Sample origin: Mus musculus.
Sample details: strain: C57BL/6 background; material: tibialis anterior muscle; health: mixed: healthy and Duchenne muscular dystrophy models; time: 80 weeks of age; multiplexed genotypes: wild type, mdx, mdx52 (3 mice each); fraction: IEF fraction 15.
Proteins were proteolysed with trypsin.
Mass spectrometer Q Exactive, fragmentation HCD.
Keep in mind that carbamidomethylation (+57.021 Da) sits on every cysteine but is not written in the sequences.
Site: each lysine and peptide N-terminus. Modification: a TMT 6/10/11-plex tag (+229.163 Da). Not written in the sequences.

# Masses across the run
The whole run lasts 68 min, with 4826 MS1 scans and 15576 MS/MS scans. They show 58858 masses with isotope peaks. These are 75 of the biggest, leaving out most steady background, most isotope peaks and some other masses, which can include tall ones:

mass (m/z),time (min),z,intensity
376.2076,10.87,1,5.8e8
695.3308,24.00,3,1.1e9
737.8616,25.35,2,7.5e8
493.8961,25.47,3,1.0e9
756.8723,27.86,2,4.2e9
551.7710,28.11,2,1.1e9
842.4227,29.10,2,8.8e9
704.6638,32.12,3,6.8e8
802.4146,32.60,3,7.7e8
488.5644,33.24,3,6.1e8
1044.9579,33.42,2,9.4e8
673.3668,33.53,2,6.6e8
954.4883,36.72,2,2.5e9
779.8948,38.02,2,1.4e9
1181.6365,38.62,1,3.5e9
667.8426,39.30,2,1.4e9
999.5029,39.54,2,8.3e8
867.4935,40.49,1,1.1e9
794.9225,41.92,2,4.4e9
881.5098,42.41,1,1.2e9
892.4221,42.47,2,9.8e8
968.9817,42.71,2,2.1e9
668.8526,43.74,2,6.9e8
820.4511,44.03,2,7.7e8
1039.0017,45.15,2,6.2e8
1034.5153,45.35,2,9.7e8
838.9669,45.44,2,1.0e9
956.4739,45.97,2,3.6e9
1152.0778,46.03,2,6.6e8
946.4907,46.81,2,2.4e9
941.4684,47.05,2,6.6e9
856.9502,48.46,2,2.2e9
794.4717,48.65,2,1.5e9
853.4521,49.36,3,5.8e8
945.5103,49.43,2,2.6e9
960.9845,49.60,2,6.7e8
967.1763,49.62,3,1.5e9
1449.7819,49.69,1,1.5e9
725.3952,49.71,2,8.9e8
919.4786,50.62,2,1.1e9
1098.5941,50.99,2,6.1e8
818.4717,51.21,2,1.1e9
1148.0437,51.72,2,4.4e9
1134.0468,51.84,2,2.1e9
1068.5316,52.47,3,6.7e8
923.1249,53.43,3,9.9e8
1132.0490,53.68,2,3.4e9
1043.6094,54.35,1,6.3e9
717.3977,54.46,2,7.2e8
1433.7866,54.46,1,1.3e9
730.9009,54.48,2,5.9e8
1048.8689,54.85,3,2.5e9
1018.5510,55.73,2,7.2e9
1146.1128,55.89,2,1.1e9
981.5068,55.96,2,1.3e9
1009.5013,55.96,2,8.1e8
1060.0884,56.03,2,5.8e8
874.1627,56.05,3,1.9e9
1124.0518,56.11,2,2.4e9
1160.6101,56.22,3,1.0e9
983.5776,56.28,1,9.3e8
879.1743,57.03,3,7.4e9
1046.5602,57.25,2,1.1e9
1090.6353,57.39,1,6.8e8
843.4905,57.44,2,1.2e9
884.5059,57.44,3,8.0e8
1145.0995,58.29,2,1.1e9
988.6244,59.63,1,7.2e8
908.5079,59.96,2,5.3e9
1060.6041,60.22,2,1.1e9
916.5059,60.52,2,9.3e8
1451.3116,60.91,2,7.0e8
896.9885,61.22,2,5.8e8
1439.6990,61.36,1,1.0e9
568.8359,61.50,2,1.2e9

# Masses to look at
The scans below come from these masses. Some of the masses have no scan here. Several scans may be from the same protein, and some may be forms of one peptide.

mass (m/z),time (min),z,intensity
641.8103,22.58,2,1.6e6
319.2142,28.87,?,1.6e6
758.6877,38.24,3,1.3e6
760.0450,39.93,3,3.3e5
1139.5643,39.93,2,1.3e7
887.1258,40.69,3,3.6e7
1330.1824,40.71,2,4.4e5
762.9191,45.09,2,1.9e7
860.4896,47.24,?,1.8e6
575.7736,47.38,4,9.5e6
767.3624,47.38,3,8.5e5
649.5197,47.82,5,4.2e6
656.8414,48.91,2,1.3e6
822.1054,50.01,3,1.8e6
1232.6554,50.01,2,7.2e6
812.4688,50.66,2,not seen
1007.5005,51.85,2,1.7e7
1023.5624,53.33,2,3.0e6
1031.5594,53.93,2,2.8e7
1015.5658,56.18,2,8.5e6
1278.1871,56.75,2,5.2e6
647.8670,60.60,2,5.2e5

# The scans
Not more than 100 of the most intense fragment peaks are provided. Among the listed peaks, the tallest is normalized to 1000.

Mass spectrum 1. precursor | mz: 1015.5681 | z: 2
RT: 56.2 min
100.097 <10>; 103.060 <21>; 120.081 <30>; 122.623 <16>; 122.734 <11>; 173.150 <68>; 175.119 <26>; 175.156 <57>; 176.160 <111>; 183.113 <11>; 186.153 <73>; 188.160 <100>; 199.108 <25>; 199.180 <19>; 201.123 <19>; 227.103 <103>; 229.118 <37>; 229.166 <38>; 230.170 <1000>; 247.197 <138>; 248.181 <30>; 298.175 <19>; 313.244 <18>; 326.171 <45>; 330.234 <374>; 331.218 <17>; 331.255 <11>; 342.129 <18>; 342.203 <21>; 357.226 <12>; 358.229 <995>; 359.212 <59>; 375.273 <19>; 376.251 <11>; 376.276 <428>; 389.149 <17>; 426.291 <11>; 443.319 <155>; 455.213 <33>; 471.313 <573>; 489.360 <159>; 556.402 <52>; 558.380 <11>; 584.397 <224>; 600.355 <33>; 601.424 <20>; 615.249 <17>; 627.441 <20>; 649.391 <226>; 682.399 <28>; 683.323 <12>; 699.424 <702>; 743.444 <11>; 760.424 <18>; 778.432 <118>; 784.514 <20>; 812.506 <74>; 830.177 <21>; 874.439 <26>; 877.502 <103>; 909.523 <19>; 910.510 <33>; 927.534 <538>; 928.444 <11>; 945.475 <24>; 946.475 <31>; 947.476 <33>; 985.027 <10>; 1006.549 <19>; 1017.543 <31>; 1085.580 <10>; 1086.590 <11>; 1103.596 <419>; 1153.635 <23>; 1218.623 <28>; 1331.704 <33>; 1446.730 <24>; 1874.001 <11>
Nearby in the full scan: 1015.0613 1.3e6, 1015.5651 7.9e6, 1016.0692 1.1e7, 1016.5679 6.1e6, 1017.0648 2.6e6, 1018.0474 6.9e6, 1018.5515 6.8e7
Candidate sequences:
* QLLDLDPEVECLK, firm, 99%
Fragment ions: y1 376.276 | y2 489.360 | y3 649.391 | y4 778.432 | y5 877.502 | y6 1006.549 | y7 1103.596 | y8 1218.623 | y9 1331.704 | y10 1446.730 | b1 358.229 | b2 471.313 | b3 584.397 | b4 699.424 | b5 812.506 | b6 927.534 | b8 1153.635 | y4-H2O 760.424 | y7-H2O 1085.580 | b4-NH3 682.399 | b6-H2O 909.523 | b6-NH3 910.510 | a1 330.234 | a2 443.319 | a3 556.402 | a5 784.514 | internal PE-CO 199.108 | internal LD-CO 201.123 | internal PE 227.103 | internal LD 229.118 | internal LDP 326.171 | internal DPE 342.129 | internal LLD 342.203 | internal VEC 389.149 | internal LDPE 455.213 | whole tag 230.170 | y7-H2O+i 1086.590

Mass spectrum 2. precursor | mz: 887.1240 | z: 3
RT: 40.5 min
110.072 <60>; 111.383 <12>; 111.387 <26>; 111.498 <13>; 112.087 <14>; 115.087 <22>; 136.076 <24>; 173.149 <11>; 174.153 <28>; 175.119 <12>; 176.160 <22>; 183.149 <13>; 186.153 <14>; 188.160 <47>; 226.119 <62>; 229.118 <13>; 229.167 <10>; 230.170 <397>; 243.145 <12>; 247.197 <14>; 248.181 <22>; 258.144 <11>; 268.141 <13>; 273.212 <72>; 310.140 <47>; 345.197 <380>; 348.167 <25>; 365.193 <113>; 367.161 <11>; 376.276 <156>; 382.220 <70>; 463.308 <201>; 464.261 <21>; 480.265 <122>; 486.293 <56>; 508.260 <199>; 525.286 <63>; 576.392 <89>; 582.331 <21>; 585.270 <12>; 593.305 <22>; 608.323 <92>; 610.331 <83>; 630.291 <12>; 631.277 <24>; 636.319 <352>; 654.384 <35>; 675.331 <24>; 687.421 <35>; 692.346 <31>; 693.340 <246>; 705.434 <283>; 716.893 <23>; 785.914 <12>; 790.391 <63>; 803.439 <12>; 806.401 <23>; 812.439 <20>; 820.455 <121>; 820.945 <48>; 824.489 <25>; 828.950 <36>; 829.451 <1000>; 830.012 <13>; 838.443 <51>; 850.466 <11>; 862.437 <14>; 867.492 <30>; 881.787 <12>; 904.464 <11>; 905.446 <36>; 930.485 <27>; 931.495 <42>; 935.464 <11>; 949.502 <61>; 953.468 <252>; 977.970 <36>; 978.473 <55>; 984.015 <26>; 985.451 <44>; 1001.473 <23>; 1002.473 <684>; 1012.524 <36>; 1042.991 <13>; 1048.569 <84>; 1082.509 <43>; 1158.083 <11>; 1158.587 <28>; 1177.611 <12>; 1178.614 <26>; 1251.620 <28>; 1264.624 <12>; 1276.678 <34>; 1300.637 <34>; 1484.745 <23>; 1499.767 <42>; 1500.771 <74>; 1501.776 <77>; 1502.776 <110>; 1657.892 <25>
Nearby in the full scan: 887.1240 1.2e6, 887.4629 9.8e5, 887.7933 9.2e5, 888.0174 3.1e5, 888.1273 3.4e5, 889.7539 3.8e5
Candidate sequences:
* DYQGPPDPQRVEVEDEISK, firm, 99%
Fragment ions: y1 376.276 | y2 463.308 | y3 576.392 | y4 705.434 | y5 820.455 | y6 949.502 | y7 1048.569 | y8 1177.611 | y9 1276.678 | y10^2 716.893 | y12 1657.892 | y12^2 829.451 | y15^2 984.015 | y16^2 1012.524 | y18^2 1158.083 | b1 345.197 | b2 508.260 | b3 636.319 | b4 693.340 | b5 790.391 | b7 1002.473 | b10^2 692.346 | b12^2 806.401 | b15^2 977.970 | y4-H2O 687.421 | y5-NH3 803.439 | y6-H2O 931.495 | b4-H2O 675.331 | b7-NH3 985.451 | a2 480.265 | a3 608.323 | internal PQ 226.119 | internal VE 229.118 | internal PPD 310.140 | internal GPPD 367.161 | internal PQR 382.220 | internal PQRVE 610.331 | imm. R-NH3 112.087 | imm. Y 136.076 | whole tag 230.170 | b15^2+i 978.473 | y18^2+i 1158.587

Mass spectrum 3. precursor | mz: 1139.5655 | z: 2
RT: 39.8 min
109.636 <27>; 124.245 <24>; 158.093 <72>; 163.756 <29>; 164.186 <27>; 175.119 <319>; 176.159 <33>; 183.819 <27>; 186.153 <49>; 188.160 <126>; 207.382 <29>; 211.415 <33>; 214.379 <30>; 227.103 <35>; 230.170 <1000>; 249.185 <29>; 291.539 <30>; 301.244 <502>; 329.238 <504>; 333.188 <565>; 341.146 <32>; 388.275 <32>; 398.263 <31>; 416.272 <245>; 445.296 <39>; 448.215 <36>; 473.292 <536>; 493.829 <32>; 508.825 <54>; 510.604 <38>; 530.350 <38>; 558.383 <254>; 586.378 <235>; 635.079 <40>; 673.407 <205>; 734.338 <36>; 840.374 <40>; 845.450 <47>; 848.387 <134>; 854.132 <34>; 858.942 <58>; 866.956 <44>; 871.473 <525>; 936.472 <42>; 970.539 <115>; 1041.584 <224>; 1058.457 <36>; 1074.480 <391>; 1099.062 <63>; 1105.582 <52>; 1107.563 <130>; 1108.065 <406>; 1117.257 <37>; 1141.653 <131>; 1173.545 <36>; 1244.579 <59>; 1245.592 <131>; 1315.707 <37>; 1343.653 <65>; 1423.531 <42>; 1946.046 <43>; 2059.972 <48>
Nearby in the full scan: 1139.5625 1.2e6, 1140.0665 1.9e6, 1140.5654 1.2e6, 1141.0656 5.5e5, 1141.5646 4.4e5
Candidate sequences:
* VSGISM(ox)DVAVPENTGQDSAR, firm, 99%
Fragment ions: y1 175.119 | y3 333.188 | y4 448.215 | y7 734.338 | y8 848.387 | y10 1074.480 | y11 1173.545 | y12 1244.579 | y13 1343.653 | b1 329.238 | b2 416.272 | b3 473.292 | b4 586.378 | b5 673.407 | b9 1105.582 | y1-NH3 158.093 | b2-H2O 398.263 | b7-CH4SO 871.473 | b8-CH4SO 970.539 | b9-CH4SO 1041.584 | a1 301.244 | a2 388.275 | a3 445.296 | a4 558.383 | p-CH4SO^2 1107.563 | internal PE 227.103 | internal PEN 341.146 | whole tag 230.170

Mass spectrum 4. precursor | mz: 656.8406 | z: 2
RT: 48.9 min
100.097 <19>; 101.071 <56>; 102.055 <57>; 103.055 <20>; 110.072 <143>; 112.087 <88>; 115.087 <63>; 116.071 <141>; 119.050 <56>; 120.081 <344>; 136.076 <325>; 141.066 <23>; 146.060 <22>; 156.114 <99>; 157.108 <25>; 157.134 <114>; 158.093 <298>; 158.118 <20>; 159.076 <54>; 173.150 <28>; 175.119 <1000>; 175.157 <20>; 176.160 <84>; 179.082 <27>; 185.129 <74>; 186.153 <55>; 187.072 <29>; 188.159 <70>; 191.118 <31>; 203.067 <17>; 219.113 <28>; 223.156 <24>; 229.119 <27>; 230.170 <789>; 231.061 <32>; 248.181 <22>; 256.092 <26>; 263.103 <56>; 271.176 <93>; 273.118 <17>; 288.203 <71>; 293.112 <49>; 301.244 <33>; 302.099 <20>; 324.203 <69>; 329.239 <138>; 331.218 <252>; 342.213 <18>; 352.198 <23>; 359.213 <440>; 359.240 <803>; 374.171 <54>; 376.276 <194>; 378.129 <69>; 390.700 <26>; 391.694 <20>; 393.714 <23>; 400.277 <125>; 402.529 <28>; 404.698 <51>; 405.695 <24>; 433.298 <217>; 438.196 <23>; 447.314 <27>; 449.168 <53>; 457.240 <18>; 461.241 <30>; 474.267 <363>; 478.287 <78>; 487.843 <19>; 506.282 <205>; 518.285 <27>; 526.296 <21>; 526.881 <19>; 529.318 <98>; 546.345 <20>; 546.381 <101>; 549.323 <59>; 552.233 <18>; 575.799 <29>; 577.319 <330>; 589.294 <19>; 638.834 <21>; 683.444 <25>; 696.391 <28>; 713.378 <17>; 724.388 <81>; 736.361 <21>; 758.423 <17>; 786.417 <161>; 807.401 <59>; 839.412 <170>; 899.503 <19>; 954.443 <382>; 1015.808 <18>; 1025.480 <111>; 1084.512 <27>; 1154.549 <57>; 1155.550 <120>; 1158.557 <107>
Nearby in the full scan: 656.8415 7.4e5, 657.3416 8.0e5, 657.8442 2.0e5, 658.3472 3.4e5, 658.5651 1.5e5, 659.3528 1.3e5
Candidate sequences:
* EFAFDDALR, firm, 99%
Fragment ions: y1 175.119 | y2 288.203 | y3 359.240 | y4 474.267 | y5 589.294 | y6 736.361 | y7 807.401 | b1 359.213 | b2 506.282 | b3 577.319 | b4 724.388 | b5 839.412 | b6 954.443 | b7 1025.480 | y1-H2O 157.108 | y1-NH3 158.093 | y2-NH3 271.176 | y3-NH3 342.213 | y4-NH3 457.240 | a1 331.218 | a2 478.287 | a3 549.323 | a4 696.391 | internal AL-CO 157.134 | internal DA-CO 159.076 | internal AL 185.129 | internal DA 187.072 | internal FA-CO 191.118 | internal DD-CO 203.067 | internal FA 219.113 | internal DD 231.061 | internal FD 263.103 | internal DDA 302.099 | internal FDD 378.129 | internal AFDD 449.168 | imm. E 102.055 | imm. R-NH3 112.087 | imm. F 120.081 | whole tag 230.170

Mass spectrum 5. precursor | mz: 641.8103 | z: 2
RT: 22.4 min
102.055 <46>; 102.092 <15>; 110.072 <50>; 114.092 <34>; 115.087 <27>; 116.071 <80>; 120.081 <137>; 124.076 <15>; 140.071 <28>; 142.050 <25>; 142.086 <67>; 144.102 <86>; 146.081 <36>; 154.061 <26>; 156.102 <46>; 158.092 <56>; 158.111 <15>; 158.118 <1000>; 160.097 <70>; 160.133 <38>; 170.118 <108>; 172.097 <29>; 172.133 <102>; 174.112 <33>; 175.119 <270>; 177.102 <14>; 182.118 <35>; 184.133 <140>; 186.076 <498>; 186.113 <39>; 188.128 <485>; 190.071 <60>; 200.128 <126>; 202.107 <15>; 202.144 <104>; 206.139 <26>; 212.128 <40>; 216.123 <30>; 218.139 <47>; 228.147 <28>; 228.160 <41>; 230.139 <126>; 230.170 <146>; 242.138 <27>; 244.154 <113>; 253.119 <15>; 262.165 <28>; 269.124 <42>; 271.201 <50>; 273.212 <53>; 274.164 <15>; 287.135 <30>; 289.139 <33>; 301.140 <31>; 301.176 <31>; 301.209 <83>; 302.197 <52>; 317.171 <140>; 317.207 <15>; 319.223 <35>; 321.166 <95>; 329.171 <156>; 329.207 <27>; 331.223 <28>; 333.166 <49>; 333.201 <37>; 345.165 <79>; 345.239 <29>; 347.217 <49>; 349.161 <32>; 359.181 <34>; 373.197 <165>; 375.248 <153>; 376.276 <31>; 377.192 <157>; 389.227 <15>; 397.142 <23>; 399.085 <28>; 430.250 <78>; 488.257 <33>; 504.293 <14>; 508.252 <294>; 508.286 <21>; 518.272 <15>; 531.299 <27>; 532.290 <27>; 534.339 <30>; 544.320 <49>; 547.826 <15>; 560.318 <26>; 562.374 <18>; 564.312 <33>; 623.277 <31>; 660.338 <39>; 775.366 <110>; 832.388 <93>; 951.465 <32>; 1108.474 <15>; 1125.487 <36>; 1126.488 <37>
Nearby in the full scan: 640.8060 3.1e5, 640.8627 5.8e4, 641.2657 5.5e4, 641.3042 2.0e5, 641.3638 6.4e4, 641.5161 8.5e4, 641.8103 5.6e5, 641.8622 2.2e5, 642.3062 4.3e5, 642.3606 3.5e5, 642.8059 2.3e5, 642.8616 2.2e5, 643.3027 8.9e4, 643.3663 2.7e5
Candidate sequences:
* AETEDGFER, firm, 99%
Fragment ions: y1 175.119 | y4 508.252 | y5 623.277 | b1 301.209 | b2 430.250 | b3 531.299 | b4 660.338 | b5 775.366 | b6 832.388 | y1-NH3 158.092 | y2-NH3 287.135 | a1 273.212 | imm. E 102.055 | imm. F 120.081 | whole tag 230.170

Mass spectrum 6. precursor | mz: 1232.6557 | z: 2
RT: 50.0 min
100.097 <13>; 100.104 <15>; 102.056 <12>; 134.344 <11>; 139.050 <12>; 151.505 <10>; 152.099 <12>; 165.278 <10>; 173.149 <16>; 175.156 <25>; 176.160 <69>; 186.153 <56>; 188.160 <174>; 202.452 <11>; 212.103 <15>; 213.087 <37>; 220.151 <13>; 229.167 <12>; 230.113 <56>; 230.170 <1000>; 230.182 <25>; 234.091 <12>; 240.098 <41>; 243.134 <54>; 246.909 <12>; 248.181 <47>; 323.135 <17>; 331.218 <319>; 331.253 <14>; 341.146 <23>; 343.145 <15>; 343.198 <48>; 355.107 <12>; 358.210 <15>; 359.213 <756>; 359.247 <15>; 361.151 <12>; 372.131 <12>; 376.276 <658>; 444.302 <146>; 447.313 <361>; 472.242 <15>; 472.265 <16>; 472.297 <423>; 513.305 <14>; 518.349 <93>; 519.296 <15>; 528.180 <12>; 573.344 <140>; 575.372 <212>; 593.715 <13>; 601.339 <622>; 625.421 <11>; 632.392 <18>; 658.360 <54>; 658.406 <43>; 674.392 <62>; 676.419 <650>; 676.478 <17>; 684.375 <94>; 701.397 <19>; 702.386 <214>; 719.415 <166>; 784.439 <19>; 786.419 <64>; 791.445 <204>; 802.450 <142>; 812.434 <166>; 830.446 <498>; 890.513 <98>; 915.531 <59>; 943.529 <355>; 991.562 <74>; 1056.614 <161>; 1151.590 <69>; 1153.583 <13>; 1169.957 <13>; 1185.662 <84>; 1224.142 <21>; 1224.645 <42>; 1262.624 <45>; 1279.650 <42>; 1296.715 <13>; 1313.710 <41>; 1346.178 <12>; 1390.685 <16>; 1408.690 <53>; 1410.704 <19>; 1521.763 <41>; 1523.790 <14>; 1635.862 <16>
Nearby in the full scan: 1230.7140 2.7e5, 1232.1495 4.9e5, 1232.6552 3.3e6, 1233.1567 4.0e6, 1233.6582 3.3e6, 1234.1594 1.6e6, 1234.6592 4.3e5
Candidate sequences:
* ELETQLLEQCTVDTGAAK, firm, 99%
Fragment ions: y1 376.276 | y2 447.313 | y3 518.349 | y4 575.372 | y5 676.419 | y6 791.445 | y7 890.513 | y8 991.562 | y9 1151.590 | y10 1279.650 | y11 1408.690 | b1 359.213 | b2 472.297 | b3 601.339 | b4 702.386 | b5 830.446 | b6 943.529 | b7 1056.614 | b8 1185.662 | b9 1313.710 | y1-NH3 359.247 | y5-H2O 658.406 | y10-NH3 1262.624 | y11-H2O 1390.685 | b4-H2O 684.375 | b5-H2O 812.434 | a1 331.218 | a2 444.302 | a3 573.344 | a4 674.392 | a5 802.450 | a6 915.531 | p-NH3^2 1224.142 | internal TQ-H2O 212.103 | internal TQ 230.113 | internal LE 243.134 | internal CTV-H2O 343.145 | internal TQL 343.198 | internal CTV 361.151 | internal LETQ 472.242 | imm. E 102.056 | whole tag 230.170 | p-NH3^2+i 1224.645

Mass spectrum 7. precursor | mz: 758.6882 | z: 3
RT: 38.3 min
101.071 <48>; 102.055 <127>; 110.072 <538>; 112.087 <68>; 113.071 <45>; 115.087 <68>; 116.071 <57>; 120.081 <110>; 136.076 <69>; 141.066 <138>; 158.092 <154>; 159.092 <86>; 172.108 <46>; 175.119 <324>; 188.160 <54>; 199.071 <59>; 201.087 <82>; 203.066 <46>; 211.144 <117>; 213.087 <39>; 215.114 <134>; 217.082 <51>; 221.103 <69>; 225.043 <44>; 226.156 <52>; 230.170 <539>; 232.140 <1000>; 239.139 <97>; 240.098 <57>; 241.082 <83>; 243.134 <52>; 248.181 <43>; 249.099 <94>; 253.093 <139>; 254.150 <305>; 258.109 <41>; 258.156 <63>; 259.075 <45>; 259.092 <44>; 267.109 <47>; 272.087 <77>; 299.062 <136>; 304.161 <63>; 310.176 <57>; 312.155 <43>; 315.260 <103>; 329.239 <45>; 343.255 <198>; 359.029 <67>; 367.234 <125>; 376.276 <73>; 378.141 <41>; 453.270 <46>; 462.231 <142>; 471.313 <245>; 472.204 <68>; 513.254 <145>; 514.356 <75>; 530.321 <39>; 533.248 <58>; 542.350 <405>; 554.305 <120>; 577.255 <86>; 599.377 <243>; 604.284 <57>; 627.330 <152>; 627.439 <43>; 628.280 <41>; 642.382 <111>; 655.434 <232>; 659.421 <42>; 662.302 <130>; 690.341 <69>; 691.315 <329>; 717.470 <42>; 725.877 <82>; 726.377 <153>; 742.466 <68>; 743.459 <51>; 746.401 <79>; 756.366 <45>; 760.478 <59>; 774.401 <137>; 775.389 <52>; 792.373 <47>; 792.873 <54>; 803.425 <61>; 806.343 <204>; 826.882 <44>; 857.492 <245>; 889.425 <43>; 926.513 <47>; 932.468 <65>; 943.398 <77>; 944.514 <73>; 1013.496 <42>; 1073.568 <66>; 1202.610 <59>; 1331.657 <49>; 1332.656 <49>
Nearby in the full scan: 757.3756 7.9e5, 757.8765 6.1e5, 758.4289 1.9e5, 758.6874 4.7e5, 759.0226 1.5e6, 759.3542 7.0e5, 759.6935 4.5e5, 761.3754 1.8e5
Candidate sequences:
* IQALSDSEEEHDSAWDGR, firm, 99%
Fragment ions: y1 175.119 | y2 232.140 | y4 533.248 | y5 604.284 | y6 691.315 | y7 806.343 | y8 943.398 | y8^2 472.204 | b1 343.255 | b2 471.313 | b3 542.350 | b4 655.434 | b5 742.466 | b6 857.492 | b8 1073.568 | b9 1202.610 | b10 1331.657 | b12^2 792.373 | y1-NH3 158.092 | y2-NH3 215.114 | b7-H2O 926.513 | b13-H2O^2 826.882 | a1 315.260 | a3 514.356 | a4 627.439 | internal SE-H2O 199.071 | internal SD 203.066 | internal SE 217.082 | internal EE-H2O 241.082 | internal EH-H2O 249.099 | internal HD 253.093 | internal EE 259.092 | internal EH 267.109 | imm. Q 101.071 | imm. E 102.055 | imm. H 110.072 | imm. R-NH3 112.087 | imm. W 159.092 | whole tag 230.170 | b12^2+i 792.873 | b10+i 1332.656

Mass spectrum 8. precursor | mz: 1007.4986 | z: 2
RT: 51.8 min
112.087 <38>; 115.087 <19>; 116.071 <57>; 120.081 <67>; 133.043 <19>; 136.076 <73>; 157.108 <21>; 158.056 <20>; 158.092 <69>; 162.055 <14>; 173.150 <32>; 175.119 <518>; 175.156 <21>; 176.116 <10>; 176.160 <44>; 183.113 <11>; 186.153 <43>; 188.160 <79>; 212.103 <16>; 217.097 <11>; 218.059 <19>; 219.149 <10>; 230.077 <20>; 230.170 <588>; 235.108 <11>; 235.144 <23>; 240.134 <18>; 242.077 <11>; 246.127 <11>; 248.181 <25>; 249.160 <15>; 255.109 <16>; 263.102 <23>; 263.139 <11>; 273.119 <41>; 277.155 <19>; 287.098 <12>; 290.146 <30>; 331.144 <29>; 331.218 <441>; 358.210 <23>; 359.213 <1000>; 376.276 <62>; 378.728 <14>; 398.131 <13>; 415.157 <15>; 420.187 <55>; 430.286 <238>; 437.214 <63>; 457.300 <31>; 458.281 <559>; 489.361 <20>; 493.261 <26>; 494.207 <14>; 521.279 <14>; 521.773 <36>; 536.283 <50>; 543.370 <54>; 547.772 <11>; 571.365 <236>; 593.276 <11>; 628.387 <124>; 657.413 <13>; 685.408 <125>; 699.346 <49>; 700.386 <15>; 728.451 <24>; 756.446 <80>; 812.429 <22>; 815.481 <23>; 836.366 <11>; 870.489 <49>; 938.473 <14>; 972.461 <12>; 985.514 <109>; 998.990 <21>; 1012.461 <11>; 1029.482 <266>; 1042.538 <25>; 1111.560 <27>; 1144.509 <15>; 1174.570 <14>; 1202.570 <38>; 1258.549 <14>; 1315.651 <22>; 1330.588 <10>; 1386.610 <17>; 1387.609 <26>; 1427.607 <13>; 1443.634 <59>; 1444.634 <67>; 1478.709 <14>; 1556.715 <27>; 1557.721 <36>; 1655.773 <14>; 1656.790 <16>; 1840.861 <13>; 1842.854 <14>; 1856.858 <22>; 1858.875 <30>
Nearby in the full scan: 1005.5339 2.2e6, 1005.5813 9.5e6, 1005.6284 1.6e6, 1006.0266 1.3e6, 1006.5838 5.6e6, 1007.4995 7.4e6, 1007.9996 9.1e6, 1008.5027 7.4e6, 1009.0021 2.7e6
Candidate sequences:
* EVLGGANDGCLYVFDR, firm, 99%
Fragment ions: y1 175.119 | y2 290.146 | y3 437.214 | y4 536.283 | y5 699.346 | y6 812.429 | y7 972.461 | y8 1029.482 | y9 1144.509 | y10 1258.549 | y12 1386.610 | y13 1443.634 | y14 1556.715 | y15 1655.773 | b1 359.213 | b2 458.281 | b3 571.365 | b4 628.387 | b5 685.408 | b6 756.446 | b7 870.489 | b8 985.514 | b9 1042.538 | b10 1202.570 | b11 1315.651 | b12 1478.709 | y1-H2O 157.108 | y1-NH3 158.092 | y2-NH3 273.119 | y3-NH3 420.187 | y8-NH3 1012.461 | a1 331.218 | a2 430.286 | a3 543.370 | a5 657.413 | a6 728.451 | a10 1174.570 | p-NH3^2 998.990 | internal GC 218.059 | internal ND 230.077 | internal FD-CO 235.108 | internal YV-CO 235.144 | internal LY-CO 249.160 | internal FD 263.102 | internal YV 263.139 | internal LY 277.155 | internal NDG 287.098 | internal GCL 331.144 | internal GCLY 494.207 | imm. R-NH3 112.087 | imm. F 120.081 | imm. C(cam) 133.043 | imm. Y 136.076 | whole tag 230.170 | y12+i 1387.609 | y13+i 1444.634 | y14+i 1557.721 | y15+i 1656.790

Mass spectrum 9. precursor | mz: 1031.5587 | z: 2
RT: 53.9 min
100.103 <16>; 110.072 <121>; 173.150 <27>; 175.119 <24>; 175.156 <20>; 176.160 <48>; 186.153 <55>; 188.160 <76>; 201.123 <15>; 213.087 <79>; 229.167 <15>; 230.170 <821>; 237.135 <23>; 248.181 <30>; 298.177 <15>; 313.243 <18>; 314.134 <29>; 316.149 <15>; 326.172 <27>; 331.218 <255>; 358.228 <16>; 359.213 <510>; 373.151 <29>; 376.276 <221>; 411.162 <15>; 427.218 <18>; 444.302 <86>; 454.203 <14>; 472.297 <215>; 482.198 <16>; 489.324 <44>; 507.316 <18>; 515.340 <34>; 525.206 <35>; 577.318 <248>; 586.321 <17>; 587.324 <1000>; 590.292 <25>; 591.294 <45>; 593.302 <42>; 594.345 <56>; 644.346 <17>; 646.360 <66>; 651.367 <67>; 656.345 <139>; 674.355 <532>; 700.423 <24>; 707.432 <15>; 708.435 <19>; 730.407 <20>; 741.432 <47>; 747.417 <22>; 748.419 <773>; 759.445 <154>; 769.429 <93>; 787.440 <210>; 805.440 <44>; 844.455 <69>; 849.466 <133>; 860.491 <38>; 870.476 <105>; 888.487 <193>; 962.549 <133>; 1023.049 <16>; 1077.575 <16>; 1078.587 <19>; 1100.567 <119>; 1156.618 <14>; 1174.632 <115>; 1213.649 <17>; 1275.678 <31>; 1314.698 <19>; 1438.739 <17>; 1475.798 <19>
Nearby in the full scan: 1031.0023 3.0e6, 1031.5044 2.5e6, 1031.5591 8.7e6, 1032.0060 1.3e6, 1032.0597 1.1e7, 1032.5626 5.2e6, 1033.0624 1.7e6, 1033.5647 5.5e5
Candidate sequences:
* ELDSITPDITPGW(diox)K, good, 90%
Fragment ions: y1 376.276 | y2 594.345 | y3 651.367 | y4 748.419 | y5 849.466 | y6 962.549 | y7 1077.575 | y8 1174.632 | y9 1275.678 | y11 1475.798 | b1 359.213 | b2 472.297 | b3 587.324 | b4 674.355 | b5 787.440 | b6 888.487 | b8 1100.567 | b9 1213.649 | b10 1314.698 | y2-NH3 577.318 | y4-H2O 730.407 | y8-H2O 1156.618 | b4-H2O 656.345 | b5-H2O 769.429 | b6-H2O 870.476 | a1 331.218 | a2 444.302 | a4 646.360 | a5 759.445 | a6 860.491 | p-NH3^2 1023.049 | internal SI 201.123 | internal PD 213.087 | internal TPD 314.134 | internal LDS 316.149 | internal PDI 326.172 | internal PGW(diox) 373.151 | internal ITPD 427.218 | whole tag 230.170 | y7+i 1078.587

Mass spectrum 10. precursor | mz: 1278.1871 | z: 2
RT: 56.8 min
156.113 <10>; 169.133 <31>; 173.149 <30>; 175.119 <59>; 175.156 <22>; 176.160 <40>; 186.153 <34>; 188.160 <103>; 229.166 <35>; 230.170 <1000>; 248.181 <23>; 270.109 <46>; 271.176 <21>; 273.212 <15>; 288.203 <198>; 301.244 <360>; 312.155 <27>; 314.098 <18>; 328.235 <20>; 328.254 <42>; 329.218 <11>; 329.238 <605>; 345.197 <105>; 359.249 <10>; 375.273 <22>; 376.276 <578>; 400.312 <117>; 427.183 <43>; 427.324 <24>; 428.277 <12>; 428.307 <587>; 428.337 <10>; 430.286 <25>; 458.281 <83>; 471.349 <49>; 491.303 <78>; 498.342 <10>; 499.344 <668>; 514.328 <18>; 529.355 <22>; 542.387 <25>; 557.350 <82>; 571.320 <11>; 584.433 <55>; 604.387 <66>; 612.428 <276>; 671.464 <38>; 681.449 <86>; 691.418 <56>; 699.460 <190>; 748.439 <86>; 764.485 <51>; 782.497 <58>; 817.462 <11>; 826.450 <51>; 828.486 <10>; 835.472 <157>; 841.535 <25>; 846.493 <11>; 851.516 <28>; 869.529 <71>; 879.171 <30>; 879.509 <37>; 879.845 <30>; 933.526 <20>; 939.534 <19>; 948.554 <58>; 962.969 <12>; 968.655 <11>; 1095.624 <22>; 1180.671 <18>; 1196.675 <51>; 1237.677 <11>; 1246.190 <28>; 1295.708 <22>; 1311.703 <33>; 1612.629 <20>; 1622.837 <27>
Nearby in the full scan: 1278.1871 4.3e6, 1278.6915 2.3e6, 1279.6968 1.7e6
Candidate sequences:
* VVALSM(ox)SPVDDTFISGSLDK, firm, 99%
Fragment ions: y1 376.276 | y2 491.303 | y3 604.387 | y4 691.418 | y5 748.439 | y6 835.472 | y7 948.554 | y8 1095.624 | y9 1196.675 | y10 1311.703 | y13 1622.837 | b1 329.238 | b2 428.307 | b3 499.344 | b4 612.428 | b5 699.460 | b6 846.493 | b7 933.526 | y1-NH3 359.249 | y6-H2O 817.462 | b5-H2O 681.449 | b6-CH4SO 782.497 | b6-H2O 828.486 | b7-CH4SO 869.529 | b10-CH4SO 1180.671 | b11-CH4SO 1295.708 | a1 301.244 | a2 400.312 | a3 471.349 | a4 584.433 | a5 671.464 | p-CH4SO^2 1246.190 | internal PVD 312.155 | internal PVDD 427.183 | whole tag 230.170

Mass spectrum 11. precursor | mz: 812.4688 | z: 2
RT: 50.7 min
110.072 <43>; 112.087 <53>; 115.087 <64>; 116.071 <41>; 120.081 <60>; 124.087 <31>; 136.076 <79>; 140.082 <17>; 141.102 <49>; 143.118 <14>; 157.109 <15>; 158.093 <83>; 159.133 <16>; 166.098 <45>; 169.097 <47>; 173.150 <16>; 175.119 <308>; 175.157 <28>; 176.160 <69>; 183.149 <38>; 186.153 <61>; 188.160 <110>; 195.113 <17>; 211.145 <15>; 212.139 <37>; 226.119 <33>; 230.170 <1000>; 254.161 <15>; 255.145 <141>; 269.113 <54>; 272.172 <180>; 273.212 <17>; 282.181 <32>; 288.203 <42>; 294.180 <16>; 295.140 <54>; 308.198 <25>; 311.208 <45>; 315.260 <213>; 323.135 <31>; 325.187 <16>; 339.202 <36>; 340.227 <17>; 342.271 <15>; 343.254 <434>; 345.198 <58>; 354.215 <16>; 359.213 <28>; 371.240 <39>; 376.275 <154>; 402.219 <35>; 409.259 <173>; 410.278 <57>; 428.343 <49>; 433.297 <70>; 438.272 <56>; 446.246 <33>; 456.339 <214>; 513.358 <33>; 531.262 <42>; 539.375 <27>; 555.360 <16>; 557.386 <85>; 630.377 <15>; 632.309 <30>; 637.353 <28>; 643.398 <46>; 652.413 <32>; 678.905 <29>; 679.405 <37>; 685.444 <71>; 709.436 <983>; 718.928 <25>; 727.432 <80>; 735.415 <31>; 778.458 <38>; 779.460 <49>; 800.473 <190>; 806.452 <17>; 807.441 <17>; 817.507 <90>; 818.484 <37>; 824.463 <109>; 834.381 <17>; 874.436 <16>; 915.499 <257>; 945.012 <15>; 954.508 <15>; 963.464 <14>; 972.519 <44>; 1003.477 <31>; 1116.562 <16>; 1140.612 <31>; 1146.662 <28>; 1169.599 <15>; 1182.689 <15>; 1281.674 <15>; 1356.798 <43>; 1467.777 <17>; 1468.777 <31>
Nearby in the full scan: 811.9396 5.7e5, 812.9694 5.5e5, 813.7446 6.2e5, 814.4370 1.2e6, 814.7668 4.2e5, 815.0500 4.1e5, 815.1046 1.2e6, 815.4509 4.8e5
Candidate sequences:
* LLTQDDGPALVPR, firm, 99%
Fragment ions: y1 175.119 | y2 272.172 | y3 371.240 | y5 555.360 | y6 652.413 | y7 709.436 | y8 824.463 | y12 1281.674 | b1 343.254 | b2 456.339 | b3 557.386 | b4 685.444 | b5 800.473 | b6 915.499 | b7 972.519 | b9 1140.612 | y1-H2O 157.109 | y1-NH3 158.093 | y2-H2O 254.161 | y2-NH3 255.145 | y3-NH3 354.215 | y8-H2O 806.452 | y8-NH3 807.441 | b3-H2O 539.375 | b7-H2O 954.508 | a1 315.260 | a2 428.343 | internal PA-CO 141.102 | internal PA 169.097 | internal GPA 226.119 | internal PAL 282.181 | internal GPAL 339.202 | imm. R-NH3 112.087 | whole tag 230.170
Likely also present: DGETLEELMK [z=2] - y1 376.275 | b2 402.219 | b3 531.262 | b4 632.309 | b6 874.436 | b7 1003.477 | b8 1116.562

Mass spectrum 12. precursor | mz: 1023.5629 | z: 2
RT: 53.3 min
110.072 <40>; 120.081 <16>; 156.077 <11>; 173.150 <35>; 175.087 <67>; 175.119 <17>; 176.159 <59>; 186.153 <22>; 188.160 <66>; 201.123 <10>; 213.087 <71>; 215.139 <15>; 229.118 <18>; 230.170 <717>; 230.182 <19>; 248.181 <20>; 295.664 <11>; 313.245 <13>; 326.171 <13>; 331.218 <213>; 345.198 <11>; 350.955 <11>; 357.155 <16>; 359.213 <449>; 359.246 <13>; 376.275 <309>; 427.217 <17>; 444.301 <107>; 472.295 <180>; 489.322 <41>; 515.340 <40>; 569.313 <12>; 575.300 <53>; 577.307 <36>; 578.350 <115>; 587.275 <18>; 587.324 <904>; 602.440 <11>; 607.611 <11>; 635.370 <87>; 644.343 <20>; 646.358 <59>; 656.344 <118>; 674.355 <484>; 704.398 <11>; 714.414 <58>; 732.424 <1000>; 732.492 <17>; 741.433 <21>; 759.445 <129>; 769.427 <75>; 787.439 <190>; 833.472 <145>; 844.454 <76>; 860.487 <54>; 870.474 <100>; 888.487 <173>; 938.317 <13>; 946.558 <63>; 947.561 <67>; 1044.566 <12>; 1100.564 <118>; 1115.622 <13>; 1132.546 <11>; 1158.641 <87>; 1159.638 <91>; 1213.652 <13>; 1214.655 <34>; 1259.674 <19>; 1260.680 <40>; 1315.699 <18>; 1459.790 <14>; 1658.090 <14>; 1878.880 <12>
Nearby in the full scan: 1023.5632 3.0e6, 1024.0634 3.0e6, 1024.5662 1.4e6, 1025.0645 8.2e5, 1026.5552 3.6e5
Compared with scan 9, the neutral mass is about 15.99 Da lighter. The peaks in common include that scan's b2, b3, b4, b5, b6, b8, b9 and y1. Shifted by that mass: scan 9's y2 to 578.350, y3 to 635.370, y4 to 732.424, y5 to 833.472, y6 to 946.558.
Candidate sequences:
* ELDSITPDITPGW(ox)K, good, 90%
Fragment ions: y1 376.275 | y2 578.350 | y3 635.370 | y4 732.424 | y5 833.472 | y6 946.558 | y8 1158.641 | y9 1259.674 | y11 1459.790 | y13^2 844.454 | b1 359.213 | b2 472.295 | b3 587.324 | b4 674.355 | b5 787.439 | b6 888.487 | b8 1100.564 | b9 1213.652 | y1-NH3 359.246 | y4-H2O 714.414 | b3-H2O 569.313 | b4-H2O 656.344 | b5-H2O 769.427 | b6-H2O 870.474 | a1 331.218 | a2 444.301 | a4 646.358 | a5 759.445 | a6 860.487 | internal SI 201.123 | internal PD 213.087 | internal IT 215.139 | internal LD 229.118 | internal PDI 326.171 | internal PGW(ox) 357.155 | internal ITPD 427.217 | whole tag 230.170 | y6+i 947.561 | y8+i 1159.638

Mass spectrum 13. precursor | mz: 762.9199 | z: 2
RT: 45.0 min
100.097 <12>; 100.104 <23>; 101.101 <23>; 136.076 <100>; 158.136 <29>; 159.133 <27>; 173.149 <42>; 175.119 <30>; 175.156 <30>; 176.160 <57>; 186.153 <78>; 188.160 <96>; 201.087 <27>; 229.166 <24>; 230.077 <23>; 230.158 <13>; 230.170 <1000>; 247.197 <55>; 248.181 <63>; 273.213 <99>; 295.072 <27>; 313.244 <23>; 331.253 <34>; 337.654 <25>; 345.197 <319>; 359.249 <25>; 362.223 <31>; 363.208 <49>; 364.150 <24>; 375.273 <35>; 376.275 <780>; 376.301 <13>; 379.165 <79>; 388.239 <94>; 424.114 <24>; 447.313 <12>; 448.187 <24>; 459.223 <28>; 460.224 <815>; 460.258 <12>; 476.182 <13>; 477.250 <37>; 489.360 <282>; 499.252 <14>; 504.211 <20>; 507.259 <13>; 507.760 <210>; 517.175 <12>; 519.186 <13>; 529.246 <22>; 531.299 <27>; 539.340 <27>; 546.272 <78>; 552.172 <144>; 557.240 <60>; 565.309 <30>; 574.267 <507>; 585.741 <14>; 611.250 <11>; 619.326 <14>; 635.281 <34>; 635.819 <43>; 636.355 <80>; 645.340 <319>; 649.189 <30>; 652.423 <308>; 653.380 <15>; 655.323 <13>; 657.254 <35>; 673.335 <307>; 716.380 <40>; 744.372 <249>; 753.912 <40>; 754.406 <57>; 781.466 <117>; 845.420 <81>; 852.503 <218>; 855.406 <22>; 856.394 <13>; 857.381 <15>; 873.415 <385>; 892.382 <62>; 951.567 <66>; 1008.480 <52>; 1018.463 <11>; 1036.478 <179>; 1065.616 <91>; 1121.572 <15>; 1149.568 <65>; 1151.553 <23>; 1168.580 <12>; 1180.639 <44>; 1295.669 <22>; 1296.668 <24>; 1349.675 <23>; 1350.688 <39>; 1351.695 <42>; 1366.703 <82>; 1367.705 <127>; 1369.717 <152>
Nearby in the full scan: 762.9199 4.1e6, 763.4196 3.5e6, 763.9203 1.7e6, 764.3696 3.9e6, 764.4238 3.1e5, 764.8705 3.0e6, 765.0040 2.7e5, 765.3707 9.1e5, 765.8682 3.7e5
Candidate sequences:
* DDNVAEYLK, firm, 99%
Fragment ions: y1 376.275 | y2 489.360 | y3 652.423 | y4 781.466 | y5 852.503 | y6 951.567 | y7 1065.616 | y8 1180.639 | b1 345.197 | b2 460.224 | b3 574.267 | b4 673.335 | b5 744.372 | b6 873.415 | b7 1036.478 | b8 1149.568 | y1-NH3 359.249 | b3-NH3 557.240 | b4-H2O 655.323 | b6-H2O 855.406 | b6-NH3 856.394 | b7-H2O 1018.463 | a3 546.272 | a4 645.340 | a5 716.380 | a6 845.420 | a7 1008.480 | a8 1121.572 | p-H2O^2 753.912 | p-NH3^2 754.406 | internal AE 201.087 | internal DN 230.077 | internal AEY 364.150 | imm. Y 136.076 | whole tag 230.170

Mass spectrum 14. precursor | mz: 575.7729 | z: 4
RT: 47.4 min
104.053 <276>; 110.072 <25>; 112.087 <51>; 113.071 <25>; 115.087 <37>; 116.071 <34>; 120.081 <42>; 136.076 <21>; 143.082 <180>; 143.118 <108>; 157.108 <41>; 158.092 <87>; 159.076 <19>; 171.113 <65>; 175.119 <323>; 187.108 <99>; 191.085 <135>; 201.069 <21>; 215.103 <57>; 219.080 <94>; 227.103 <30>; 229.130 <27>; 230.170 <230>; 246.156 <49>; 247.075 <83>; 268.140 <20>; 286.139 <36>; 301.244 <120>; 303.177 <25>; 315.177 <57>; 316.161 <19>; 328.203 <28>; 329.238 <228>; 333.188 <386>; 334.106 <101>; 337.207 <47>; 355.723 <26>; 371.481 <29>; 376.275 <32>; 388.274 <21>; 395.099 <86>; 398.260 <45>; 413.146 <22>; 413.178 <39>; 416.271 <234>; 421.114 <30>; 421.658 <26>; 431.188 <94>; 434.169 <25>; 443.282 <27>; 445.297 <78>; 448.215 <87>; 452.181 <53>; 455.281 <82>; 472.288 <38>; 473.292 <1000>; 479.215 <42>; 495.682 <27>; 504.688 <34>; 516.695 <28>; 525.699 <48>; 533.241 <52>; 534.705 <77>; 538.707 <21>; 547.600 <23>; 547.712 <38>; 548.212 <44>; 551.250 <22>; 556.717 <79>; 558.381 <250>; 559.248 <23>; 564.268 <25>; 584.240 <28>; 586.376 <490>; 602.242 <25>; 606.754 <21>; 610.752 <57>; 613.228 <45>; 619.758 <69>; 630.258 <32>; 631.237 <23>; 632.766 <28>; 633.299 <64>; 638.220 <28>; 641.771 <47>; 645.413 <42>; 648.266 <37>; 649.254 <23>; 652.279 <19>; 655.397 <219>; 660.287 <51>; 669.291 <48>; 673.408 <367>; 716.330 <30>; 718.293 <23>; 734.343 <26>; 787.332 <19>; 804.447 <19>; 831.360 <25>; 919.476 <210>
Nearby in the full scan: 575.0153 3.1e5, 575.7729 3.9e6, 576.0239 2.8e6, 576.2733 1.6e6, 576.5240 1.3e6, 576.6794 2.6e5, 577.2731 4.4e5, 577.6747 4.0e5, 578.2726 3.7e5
Relative to scan 3, the neutral mass is about 21.95 Da heavier. The peaks in common include that scan's b2, b3, b4, b5, y1, y3, y4 and y7.
Candidate sequences:
* VSGISMDVAVPENTGQDSAR with a calcium ion in place of two protons (+37.947 Da) (unlocalised), good, 90%
Fragment ions: y1 175.119 | y2 246.156 | y3 333.188 | y4 448.215 | y6 633.299 | y7 734.343 | y10^2 556.717 | y12^2 641.771 | b1 329.238 | b2 416.271 | b3 473.292 | b4 586.376 | b5 673.408 | b6 804.447 | b7 919.476 | y1-H2O 157.108 | y1-NH3 158.092 | y2-NH3 229.130 | y3-H2O 315.177 | y3-NH3 316.161 | y4-NH3 431.188 | y5-NH3 559.248 | y7-H2O 716.330 | y8-NH3 831.360 | y10-H2O^2 547.712 | y12-H2O^2 632.766 | b2-H2O 398.260 | b3-H2O 455.281 | b5-H2O 655.397 | a1 301.244 | a2 388.274 | a3 445.297 | a4 558.381 | a5 645.413 | internal GI-CO 143.118 | internal TG 159.076 | internal GI 171.113 | internal DV-CO 187.108 | internal SM-CO 191.085 | internal SM-H2O 201.069 | internal DV 215.103 | internal SM 219.080 | internal MD 247.075 | internal DVA 286.139 | internal SMD 334.106 | imm. M 104.053 | imm. R-NH3 112.087 | whole tag 230.170 | y10-H2O^2+i 548.212

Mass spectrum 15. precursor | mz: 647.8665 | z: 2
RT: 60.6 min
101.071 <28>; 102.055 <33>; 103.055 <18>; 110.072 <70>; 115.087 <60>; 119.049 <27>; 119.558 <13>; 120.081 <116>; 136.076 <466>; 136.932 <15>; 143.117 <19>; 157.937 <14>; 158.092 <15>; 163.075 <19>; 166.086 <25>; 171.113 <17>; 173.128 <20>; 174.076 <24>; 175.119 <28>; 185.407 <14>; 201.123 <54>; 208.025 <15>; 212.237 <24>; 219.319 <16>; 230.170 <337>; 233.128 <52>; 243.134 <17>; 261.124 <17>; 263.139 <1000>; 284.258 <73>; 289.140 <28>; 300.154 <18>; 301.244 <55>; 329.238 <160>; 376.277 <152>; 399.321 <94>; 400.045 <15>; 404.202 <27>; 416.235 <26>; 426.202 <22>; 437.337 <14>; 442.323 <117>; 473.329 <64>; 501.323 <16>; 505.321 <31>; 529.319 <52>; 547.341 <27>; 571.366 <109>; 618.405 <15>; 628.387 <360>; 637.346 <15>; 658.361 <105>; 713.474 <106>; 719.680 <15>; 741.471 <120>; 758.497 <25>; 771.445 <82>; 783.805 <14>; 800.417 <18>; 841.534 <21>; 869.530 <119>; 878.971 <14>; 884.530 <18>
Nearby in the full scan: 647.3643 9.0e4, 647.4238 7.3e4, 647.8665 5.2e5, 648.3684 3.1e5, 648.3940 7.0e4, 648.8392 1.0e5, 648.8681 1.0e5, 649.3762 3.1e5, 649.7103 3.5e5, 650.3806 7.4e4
Candidate sequences:
* VLEGLQYPF, firm, 99%
Fragment ions: y1 166.086 | y2 263.139 | y3 426.202 | b1 329.238 | b2 442.323 | b3 571.366 | b4 628.387 | b5 741.471 | b6 869.530 | a1 301.244 | a5 713.474 | a6 841.534 | internal GL-CO 143.117 | internal GL 171.113 | internal YP-CO 233.128 | internal LE 243.134 | internal YP 261.124 | internal LEG 300.154 | imm. Q 101.071 | imm. E 102.055 | imm. F 120.081 | imm. Y 136.076 | whole tag 230.170

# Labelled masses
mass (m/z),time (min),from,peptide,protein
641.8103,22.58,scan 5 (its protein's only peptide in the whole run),AETEDGFER,Dhrsx (rests on one peptide)
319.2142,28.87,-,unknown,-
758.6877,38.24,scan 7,IQALSDSEEEHDSAWDGR,Dcaf11
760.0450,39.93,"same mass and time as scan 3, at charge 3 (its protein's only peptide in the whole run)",VSGISM(ox)DVAVPENTGQDSAR,a variant or close relative of Hspg2 (rests on one peptide)
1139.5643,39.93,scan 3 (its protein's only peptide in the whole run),VSGISM(ox)DVAVPENTGQDSAR,a variant or close relative of Hspg2 (rests on one peptide)
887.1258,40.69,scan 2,DYQGPPDPQRVEVEDEISK,Myom3
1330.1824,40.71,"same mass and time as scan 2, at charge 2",DYQGPPDPQRVEVEDEISK,Myom3
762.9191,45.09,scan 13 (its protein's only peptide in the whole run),DDNVAEYLK,Tmcc1 (or a close relative) (rests on one peptide)
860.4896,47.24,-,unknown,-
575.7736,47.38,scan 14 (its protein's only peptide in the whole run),"VSGISMDVAVPENTGQDSAR plus a calcium ion in place of two protons (+37.947 Da), site not determined",a variant or close relative of Hspg2 (rests on one peptide)
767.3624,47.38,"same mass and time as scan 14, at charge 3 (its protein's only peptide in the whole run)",VSGISMDVAVPENTGQDSAR with a calcium ion in place of two protons (+37.947 Da); the site is not settled,a variant or close relative of Hspg2 (rests on one peptide)
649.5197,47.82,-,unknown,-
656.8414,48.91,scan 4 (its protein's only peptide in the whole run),EFAFDDALR,Tbc1d25 (rests on one peptide)
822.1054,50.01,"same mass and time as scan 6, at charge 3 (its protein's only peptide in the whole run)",ELETQLLEQCTVDTGAAK,Actr10 (rests on one peptide)
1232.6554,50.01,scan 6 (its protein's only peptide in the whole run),ELETQLLEQCTVDTGAAK,Actr10 (rests on one peptide)
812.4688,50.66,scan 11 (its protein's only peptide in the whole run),LLTQDDGPALVPR,Iba57 (rests on one peptide)
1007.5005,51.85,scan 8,EVLGGANDGCLYVFDR,Dcaf11
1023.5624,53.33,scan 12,ELDSITPDITPGW(ox)K,Immt
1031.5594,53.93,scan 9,ELDSITPDITPGW(diox)K,Immt
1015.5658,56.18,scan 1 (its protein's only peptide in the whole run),QLLDLDPEVECLK,Golph3 (rests on one peptide)
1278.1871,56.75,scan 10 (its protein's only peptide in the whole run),VVALSM(ox)SPVDDTFISGSLDK,Wdr82 (rests on one peptide)
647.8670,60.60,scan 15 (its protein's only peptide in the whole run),VLEGLQYPF,Nid1 (rests on one peptide)

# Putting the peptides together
- Scans 7 and 8: 2 peptides of DDB1- and CUL4-associated factor 11 (Dcaf11, Q91VU6). These scans cover residues 69-86 and 279-294 of its 549 residues.